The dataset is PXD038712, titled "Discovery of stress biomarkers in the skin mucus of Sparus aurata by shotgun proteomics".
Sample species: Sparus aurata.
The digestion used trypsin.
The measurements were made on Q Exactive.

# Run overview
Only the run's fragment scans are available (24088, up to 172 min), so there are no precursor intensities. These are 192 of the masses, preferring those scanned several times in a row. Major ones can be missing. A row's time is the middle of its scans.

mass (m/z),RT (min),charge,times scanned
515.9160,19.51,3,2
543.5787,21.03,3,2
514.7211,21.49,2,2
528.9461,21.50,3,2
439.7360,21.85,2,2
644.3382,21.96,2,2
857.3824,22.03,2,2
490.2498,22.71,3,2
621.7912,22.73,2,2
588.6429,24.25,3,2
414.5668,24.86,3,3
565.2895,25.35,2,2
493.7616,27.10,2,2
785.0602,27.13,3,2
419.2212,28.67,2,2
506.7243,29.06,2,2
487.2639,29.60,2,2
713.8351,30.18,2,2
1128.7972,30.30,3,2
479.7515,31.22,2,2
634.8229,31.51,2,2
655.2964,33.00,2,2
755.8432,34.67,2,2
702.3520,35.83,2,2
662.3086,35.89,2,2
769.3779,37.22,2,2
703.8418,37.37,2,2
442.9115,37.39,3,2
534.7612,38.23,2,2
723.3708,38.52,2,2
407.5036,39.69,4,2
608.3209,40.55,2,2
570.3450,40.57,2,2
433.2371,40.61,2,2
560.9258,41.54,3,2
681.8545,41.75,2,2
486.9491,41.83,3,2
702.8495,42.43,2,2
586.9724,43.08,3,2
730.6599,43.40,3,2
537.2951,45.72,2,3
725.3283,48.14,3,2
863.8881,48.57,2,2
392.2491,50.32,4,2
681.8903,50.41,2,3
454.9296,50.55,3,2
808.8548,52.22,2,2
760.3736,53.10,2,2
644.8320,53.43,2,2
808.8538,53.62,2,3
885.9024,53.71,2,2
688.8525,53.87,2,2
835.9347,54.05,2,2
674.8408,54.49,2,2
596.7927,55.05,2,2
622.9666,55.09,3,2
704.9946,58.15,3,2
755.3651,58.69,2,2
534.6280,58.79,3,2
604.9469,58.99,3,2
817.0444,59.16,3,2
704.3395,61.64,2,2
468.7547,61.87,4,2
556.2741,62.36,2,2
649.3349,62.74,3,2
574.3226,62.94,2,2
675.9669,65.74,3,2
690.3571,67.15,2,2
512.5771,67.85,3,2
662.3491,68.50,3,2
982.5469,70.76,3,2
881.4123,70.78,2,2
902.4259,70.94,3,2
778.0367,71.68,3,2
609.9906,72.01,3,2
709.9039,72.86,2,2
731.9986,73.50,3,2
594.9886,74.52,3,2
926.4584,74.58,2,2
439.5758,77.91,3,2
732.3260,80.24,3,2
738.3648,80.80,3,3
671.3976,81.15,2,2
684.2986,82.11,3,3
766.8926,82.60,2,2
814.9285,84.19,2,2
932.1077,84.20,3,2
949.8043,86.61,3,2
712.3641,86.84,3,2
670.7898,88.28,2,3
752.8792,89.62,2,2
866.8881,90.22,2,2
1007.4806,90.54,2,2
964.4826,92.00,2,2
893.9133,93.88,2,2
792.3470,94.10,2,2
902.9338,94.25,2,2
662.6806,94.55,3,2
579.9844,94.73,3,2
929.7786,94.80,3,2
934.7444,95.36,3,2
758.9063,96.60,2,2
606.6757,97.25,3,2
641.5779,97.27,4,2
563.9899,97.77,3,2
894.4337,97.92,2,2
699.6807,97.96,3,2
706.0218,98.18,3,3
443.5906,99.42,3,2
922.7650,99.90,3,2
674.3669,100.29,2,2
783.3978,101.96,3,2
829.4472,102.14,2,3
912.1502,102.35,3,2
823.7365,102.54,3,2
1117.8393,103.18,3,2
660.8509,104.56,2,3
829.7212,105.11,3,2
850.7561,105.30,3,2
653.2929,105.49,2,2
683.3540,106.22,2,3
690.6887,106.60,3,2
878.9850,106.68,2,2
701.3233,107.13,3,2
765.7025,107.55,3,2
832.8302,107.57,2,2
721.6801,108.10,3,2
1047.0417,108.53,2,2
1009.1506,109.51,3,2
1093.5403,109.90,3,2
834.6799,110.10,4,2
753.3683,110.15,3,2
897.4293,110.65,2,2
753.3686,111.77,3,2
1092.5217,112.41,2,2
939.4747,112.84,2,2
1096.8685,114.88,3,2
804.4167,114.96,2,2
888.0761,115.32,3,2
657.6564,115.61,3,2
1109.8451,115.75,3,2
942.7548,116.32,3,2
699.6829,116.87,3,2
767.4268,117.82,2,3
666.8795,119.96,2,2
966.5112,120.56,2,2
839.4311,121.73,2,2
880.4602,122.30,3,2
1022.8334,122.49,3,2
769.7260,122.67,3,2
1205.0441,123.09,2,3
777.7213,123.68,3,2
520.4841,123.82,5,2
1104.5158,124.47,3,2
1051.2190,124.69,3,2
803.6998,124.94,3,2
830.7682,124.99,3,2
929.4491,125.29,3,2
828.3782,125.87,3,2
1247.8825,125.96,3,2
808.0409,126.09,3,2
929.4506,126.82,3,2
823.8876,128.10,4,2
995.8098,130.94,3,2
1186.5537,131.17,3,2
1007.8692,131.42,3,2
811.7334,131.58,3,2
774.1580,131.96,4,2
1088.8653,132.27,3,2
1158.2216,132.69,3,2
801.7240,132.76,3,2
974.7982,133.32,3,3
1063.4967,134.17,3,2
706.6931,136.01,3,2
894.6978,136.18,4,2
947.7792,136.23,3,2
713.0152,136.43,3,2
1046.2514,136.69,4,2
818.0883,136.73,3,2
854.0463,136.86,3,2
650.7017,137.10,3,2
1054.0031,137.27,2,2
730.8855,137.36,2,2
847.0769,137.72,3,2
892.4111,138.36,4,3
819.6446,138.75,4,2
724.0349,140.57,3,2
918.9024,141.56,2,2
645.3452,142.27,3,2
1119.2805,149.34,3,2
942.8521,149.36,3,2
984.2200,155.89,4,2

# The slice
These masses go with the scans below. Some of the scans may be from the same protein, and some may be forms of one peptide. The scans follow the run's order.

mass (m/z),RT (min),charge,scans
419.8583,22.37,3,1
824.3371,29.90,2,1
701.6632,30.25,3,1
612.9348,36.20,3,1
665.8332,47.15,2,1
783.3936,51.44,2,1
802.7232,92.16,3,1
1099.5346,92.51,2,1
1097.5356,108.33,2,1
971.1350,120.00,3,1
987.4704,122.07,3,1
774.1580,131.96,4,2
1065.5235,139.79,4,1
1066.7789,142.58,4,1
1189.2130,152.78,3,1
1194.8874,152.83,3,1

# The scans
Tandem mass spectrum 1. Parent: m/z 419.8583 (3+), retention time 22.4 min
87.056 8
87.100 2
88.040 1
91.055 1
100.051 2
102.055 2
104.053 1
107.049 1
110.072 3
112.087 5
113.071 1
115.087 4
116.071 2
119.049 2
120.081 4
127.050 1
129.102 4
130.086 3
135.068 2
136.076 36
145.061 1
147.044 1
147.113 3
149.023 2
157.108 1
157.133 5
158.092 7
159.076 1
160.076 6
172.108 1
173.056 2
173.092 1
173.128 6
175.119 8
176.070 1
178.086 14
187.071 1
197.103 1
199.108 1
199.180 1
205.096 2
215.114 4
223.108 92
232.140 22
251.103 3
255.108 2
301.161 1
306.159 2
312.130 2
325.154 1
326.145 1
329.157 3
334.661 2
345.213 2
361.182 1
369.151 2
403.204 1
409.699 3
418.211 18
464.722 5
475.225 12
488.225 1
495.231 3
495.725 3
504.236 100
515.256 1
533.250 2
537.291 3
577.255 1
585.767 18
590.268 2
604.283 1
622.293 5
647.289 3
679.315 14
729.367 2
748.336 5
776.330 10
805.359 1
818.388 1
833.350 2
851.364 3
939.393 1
Candidate sequences:
  SYGDRGFGGEGR (0.99)
Annotation: imm. D (88.040), imm. E (102.055), imm. R-NH3 (112.087), imm. F (120.081), imm. Y (136.076), internal GD-CO (145.061), y1-H2O (157.108), y1-NH3 (158.092), internal GE-CO (159.076), internal GD (173.056), y1 (175.119), internal GE (187.071), internal GF (205.096), y2-NH3 (215.114), a2 (223.108), y2 (232.140), b2 (251.103), internal GDR (329.157), y3 (361.182), y8-NH3(2+) (409.699), y5 (475.225), y10-H2O(2+) (495.231), y10-NH3(2+) (495.725), y10(2+) (504.236), y11-NH3(2+) (577.255), y11(2+) (585.767), y6-H2O (604.283), y6 (622.293), y7 (679.315), y8-NH3 (818.388)

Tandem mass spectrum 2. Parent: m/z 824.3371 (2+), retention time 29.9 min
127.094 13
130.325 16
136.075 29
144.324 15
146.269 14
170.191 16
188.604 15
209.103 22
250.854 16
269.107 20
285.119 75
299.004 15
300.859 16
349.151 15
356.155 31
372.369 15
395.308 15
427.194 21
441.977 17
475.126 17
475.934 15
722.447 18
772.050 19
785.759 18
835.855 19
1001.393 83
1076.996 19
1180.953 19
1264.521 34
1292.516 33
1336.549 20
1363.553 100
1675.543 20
Candidate sequences:
  SGSYRDGYDGYAAHE (0.90)
Annotation: imm. Y (136.075), internal AH (209.103), y2 (285.119), y3 (356.155), y4 (427.194), b9 (1001.393), a12 (1264.521), b12 (1292.516), b13 (1363.553)

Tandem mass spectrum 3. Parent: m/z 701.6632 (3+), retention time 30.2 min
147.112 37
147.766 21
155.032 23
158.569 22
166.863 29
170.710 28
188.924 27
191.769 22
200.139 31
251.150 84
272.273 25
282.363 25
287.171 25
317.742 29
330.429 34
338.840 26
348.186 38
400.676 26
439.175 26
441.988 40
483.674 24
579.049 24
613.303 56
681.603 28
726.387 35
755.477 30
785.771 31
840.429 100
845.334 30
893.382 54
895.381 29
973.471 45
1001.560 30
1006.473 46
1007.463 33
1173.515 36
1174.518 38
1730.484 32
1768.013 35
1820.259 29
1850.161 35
Candidate sequences:
  VRNQDINPC(+57.02)IEESDASQK (0.90)
Annotation: y1 (147.112), b5 (613.303), b6 (726.387), b7 (840.429), y8 (893.382), y9 (1006.473)

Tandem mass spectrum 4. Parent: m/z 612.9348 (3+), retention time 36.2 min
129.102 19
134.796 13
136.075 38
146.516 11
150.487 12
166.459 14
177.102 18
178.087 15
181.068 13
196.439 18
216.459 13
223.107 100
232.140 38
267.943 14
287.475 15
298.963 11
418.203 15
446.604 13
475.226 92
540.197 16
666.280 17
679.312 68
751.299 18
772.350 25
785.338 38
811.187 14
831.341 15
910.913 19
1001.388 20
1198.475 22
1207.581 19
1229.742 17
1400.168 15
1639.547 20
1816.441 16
Candidate sequences:
  SYGDRSYGDRGFGGEGR picked at isotope +1 (0.85)
Annotation: imm. Y (136.075), a2 (223.107), y2 (232.140), y4 (418.203), y5 (475.226), b6 (666.280), y7 (679.312), b16(2+) (831.341), b9 (1001.388)

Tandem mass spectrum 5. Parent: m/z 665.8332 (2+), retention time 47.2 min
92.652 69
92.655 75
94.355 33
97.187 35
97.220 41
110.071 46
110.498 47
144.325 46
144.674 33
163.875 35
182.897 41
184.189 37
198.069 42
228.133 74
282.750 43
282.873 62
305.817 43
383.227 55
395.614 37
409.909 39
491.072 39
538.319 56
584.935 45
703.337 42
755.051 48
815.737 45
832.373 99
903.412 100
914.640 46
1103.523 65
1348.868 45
Candidate sequences:
  LNSLAEEAEQAR (0.90)
Annotation: b2 (228.133), y6 (703.337), y7 (832.373), y8 (903.412), y10 (1103.523)

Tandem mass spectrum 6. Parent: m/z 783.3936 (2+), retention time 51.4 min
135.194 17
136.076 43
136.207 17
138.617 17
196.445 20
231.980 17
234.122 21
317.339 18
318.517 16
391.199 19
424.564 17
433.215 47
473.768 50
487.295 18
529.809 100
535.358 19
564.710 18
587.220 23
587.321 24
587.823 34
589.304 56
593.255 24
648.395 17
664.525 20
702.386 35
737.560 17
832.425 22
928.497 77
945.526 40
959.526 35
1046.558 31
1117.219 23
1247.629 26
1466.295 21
Candidate sequences: not identified

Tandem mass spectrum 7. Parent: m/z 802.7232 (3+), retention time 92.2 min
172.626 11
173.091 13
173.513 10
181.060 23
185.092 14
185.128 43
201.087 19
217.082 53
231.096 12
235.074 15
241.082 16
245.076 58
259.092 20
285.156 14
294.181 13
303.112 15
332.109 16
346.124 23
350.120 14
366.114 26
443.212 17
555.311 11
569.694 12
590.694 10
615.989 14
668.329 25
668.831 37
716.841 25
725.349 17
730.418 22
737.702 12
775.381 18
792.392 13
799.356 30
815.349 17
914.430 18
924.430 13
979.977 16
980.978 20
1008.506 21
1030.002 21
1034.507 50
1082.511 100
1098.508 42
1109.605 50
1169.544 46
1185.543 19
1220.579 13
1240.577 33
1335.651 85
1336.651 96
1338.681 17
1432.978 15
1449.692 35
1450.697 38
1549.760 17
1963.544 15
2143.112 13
Candidate sequences:
  IAEELGNMVNPETYDNIRAEK (0.90)
Annotation: b2 (185.128), internal LGN (285.156), internal GNM (303.112), b4 (443.212), y11(2+) (668.329), y11(2+) M+1 (668.831), y12-NH3(2+) (716.841), y12(2+) (725.349), y6 (730.418), y8 (1008.506), y10-H2O (1220.579), y11 (1335.651), y11 M+1 (1336.651), y12 (1449.692), y12 M+1 (1450.697)
Probable second peptide in the scan: M(+15.99)SMASPSVGSMFMAR/2 at m/z 803.35, with b2 (235.074), b3 (366.114), y7 (799.356), y10 (1082.511), y11 (1169.544), y12 (1240.577)

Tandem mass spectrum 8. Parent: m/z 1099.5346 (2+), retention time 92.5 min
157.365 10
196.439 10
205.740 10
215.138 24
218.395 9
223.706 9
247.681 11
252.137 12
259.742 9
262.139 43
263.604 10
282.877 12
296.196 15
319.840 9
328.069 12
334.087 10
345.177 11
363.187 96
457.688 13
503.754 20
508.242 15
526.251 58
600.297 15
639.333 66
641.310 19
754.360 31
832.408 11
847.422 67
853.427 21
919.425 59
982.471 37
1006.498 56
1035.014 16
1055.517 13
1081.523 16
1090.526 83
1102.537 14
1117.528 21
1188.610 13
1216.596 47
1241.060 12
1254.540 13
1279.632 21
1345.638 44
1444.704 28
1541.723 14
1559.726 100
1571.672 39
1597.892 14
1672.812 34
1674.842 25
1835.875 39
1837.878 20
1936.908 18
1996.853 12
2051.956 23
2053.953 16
Candidate sequences:
  EIFDSRGNPTVEVDLYTDK (0.99)
Annotation: a2 (215.138), y2 (262.139), y3-H2O (345.177), y3 (363.187), y4-H2O (508.242), y4 (526.251), y5 (639.333), internal PTVEVD (641.310), y6 (754.360), y15(2+) (847.422), y7 (853.427), b8 (919.425), y8 (982.471), y18(2+) (1035.014), prec-H2O(2+) (1090.526), b10 (1117.528), b11 (1216.596), y11 (1279.632), b12 (1345.638), b13 (1444.704), b14-H2O (1541.723), b14 (1559.726), b15 (1672.812), b16 (1835.875), b17 (1936.908), b18 (2051.956)

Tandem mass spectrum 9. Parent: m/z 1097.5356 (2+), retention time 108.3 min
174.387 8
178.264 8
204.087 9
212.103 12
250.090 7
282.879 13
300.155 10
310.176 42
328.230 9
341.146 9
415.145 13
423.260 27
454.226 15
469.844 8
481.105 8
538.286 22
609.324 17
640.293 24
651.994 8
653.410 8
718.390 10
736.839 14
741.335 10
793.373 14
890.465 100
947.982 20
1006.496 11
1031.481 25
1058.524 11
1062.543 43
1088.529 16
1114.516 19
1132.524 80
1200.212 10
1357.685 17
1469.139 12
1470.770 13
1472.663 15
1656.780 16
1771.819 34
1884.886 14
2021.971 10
Candidate sequences:
  SPDDPSRYITPNELADLYK (0.99)
Annotation: internal PN (212.103), internal LAD (300.155), y2 (310.176), internal PNE (341.146), b4 (415.145), y3 (423.260), internal PNEL (454.226), y4 (538.286), y5 (609.324), internal PNELAD (640.293), internal PSRYIT (718.390), b13(2+) (736.839), b14(2+) (793.373), y15(2+) (890.465), y16(2+) (947.982), b9 (1031.481), y9 (1062.543), prec-H2O(2+) (1088.529), b10-H2O (1114.516), b10 (1132.524), b13 (1472.663), b15 (1656.780), b16 (1771.819), b17 (1884.886)

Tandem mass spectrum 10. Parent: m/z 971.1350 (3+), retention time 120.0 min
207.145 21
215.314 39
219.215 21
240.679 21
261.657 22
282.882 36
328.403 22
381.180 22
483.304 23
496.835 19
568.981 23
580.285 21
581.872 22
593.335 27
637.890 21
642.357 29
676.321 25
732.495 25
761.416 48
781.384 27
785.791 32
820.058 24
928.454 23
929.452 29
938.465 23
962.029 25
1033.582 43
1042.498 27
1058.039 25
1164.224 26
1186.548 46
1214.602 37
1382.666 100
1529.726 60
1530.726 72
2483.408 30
Candidate sequences:
  TRLVGDESLENWEPVGSGGFGDVYTAR (0.90)
Annotation: b6 (642.357), y7 (781.384), y8 (928.454), y10 (1042.498), y12 (1186.548), b11 (1214.602), y14 (1382.666), b13 (1529.726), b13 M+1 (1530.726)

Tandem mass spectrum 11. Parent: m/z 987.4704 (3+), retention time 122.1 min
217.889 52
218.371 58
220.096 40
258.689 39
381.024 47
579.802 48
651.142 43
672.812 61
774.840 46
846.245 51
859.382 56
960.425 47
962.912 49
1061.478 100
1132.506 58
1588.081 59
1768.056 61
Candidate sequences:
  INSLQQERDTAQAELMATTGEFESYK (0.60)
Annotation: y7 (859.382), y8 (960.425), y9 (1061.478), y10 (1132.506)

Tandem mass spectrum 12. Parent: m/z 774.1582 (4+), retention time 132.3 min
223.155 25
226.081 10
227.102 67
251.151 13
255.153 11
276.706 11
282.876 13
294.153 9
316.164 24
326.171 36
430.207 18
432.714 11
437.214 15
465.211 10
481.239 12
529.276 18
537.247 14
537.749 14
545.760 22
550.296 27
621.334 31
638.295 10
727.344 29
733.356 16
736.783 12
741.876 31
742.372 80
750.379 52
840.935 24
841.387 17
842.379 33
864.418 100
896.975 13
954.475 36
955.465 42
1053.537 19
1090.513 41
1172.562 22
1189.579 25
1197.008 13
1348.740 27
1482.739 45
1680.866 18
Candidate sequences:
  HIADLAENPEVILPVPAFNVINGGSHAGNK (0.90)
Annotation: a2 (223.155), internal PE (227.102), b2 (251.151), internal PAF (316.164), internal PEV (326.171), internal PAFN (430.207), b8(2+) (432.714), b4 (437.214), b9(2+) (481.239), internal PAFNV (529.276), b10-NH3(2+) (537.247), b10-NH3(2+) M+1 (537.749), b10(2+) (545.760), b5 (550.296), b6 (621.334), y8 (727.344), y15-NH3(2+) (733.356), y15(2+) (741.876), b7 (750.379), y9 (841.387), b8 (864.418), y10 (954.475), y11 (1053.537), b10 (1090.513), b11-NH3 (1172.562), b11 (1189.579), y15 (1482.739)

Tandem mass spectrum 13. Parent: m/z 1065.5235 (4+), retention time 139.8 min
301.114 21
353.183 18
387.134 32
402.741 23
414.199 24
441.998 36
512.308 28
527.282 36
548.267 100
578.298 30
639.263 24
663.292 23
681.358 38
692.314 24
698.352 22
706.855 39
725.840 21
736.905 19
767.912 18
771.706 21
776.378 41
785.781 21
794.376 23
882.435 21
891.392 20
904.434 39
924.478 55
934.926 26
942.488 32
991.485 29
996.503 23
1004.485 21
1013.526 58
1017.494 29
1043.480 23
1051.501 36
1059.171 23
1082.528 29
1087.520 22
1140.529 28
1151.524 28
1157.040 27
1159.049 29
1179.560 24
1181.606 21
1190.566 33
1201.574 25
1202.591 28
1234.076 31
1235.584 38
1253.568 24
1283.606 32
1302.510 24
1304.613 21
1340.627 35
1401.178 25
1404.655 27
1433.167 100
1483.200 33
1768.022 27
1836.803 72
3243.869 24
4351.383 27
Candidate sequences:
  AVENINSTIAPALVGQDVSVVEQERIDQMM(+15.99)LDLDGTENK picked at isotope +1 (0.80)
Annotation: internal GQD (301.114), b4 (414.199), b5 (527.282), y5 (548.267), y6 (663.292), y7 (776.378), b9-H2O (924.478), b9 (942.488), b10-NH3 (996.503), y9 (1004.485), b10 (1013.526), y29(3+) (1082.528), y10-CH4SO (1087.520), y19(2+) (1140.529), y10 (1151.524), b12 (1181.606), y23(2+) (1340.627), y24(2+) (1404.655), y25(2+) (1433.167)

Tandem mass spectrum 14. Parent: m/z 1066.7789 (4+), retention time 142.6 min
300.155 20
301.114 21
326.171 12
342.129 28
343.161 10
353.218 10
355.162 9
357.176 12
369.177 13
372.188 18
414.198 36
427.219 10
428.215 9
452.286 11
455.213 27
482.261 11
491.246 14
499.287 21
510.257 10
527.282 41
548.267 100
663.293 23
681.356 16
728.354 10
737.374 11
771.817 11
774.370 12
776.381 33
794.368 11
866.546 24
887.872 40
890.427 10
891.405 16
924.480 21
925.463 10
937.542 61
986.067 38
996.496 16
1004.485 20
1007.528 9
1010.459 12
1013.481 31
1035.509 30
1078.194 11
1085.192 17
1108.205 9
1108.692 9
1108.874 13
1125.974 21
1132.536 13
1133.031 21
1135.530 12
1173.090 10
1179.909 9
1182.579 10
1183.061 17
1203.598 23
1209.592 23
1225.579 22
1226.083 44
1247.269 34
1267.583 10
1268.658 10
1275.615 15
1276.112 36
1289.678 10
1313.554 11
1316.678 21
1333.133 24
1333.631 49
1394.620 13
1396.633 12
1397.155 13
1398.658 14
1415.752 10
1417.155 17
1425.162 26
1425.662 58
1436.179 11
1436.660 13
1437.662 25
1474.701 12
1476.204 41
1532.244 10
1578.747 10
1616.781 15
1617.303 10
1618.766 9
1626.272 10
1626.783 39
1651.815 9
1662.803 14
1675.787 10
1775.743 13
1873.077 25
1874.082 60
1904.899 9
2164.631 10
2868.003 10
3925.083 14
Candidate sequences: not identified

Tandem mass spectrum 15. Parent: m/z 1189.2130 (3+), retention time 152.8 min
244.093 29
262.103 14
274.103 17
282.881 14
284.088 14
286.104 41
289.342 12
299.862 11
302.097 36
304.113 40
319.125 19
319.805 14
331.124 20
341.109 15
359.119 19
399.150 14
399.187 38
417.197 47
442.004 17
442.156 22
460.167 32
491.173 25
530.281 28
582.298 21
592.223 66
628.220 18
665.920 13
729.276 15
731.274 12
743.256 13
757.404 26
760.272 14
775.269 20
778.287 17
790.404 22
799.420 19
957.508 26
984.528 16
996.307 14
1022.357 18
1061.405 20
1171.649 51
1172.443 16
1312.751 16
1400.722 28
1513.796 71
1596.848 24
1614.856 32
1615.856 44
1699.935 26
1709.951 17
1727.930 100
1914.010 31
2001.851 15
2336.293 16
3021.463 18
Candidate sequences:
  DSTLIMQLLRDNLTLWTSENQADEGETGDGEN (0.90)
Annotation: y2-H2O (244.093), y2 (262.103), internal TGD (274.103), b3-H2O (286.104), y3-NH3 (302.097), b3 (304.113), y3 (319.125), internal SEN (331.124), internal GDGE (359.119), b4-H2O (399.187), b4 (417.197), y5 (491.173), b5 (530.281), y6 (592.223), b13(2+) (757.404), y8-H2O (760.272), y8 (778.287), b14-NH3(2+) (799.420), b16(2+) (957.508), y10 (1022.357), b10 (1171.649), b12 (1400.722), b13 (1513.796), b14-H2O (1596.848), b14 (1614.856), b14 M+1 (1615.856), a15 (1699.935), b15 (1727.930), b16 (1914.010)

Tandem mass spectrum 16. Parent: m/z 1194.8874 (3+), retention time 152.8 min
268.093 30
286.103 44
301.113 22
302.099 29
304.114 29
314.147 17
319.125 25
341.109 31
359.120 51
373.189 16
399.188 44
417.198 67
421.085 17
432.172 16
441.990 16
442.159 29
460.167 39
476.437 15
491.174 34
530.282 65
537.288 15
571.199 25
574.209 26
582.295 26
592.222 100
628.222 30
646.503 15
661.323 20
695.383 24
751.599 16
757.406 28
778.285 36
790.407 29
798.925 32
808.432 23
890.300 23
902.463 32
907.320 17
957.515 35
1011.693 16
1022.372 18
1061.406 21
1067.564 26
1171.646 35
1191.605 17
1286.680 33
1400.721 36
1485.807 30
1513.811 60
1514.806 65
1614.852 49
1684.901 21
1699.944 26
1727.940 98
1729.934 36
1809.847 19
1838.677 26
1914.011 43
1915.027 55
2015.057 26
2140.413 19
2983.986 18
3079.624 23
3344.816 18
Candidate sequences:
  DSTLIMQLLRDNLTLW(+15.99)TSENQADEGETGDGEN picked at isotope +1 (0.90)
Annotation: b3-H2O (286.103), y3-H2O (301.113), y3-NH3 (302.099), b3 (304.114), internal NQA (314.147), y3 (319.125), internal GDGE (359.120), internal IMQ (373.189), b4-H2O (399.188), b4 (417.198), internal TSEN (432.172), y5 (491.174), b5 (530.282), y6-H2O (574.209), y6 (592.222), b6 (661.323), b13(2+) (757.406), y8 (778.285), b14-H2O(2+) (798.925), y9-NH3 (890.300), b8 (902.463), y9 (907.320), b10 (1171.646), b11 (1286.680), b12 (1400.721), a13 (1485.807), b13 (1513.811), b13 M+1 (1514.806), b14 (1614.852), a15 (1699.944), b15 (1727.940)

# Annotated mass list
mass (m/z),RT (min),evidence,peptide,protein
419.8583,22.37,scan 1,SYGDRGFGGEGR,cirbpa
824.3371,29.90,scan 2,SGSYRDGYDGYAAHE,cirbpa
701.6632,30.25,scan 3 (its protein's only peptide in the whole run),VRNQDINPC(+57.02)IEESDASQK,CHCHD7 (rests on one peptide)
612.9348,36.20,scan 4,SYGDRSYGDRGFGGEGR picked at isotope +1,cirbpa
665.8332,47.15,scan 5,LNSLAEEAEQAR,GCC2
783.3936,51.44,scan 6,unknown,-
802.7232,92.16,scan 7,IAEELGNMVNPETYDNIRAEK,Receptor-interacting serine/threonine-protein kinase 3-like (A0A671YB67)
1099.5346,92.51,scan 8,EIFDSRGNPTVEVDLYTDK,eno1b
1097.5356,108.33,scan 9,SPDDPSRYITPNELADLYK,eno1b
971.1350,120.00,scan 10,TRLVGDESLENWEPVGSGGFGDVYTAR,Receptor-interacting serine/threonine-protein kinase 3-like (A0A671YB67)
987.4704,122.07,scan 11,INSLQQERDTAQAELMATTGEFESYK (uncertain),"GCC2, if the peptide is right"
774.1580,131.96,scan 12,HIADLAENPEVILPVPAFNVINGGSHAGNK,eno1b
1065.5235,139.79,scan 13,AVENINSTIAPALVGQDVSVVEQERIDQMM(+15.99)LDLDGTENK picked at isotope +1 (uncertain),"eno1b, if the peptide is right"
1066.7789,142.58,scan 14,unknown,-
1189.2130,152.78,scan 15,DSTLIMQLLRDNLTLWTSENQADEGETGDGEN,YWHAB
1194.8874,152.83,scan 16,DSTLIMQLLRDNLTLW(+15.99)TSENQADEGETGDGEN picked at isotope +1,YWHAB

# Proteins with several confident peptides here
- Scans 1, 2 and 4: 3 peptides of Cold inducible RNA binding protein a (cirbpa, A0A671WTP3). These scans cover residues 115-131 and 168-182 of its 182 residues.
- Scans 7 and 10: 2 peptides of Receptor-interacting serine/threonine-protein kinase 3-like (LOC115586810, A0A671YB67). These scans cover residues 10-36 and 483-503 of its 545 residues.
- Scans 8, 9 and 12: 3 peptides of phosphopyruvate hydratase (eno1b, A0A671XLL4). These scans cover residues 17-35, 140-169 and 270-288 of its 441 residues. Scan 13 may belong here too.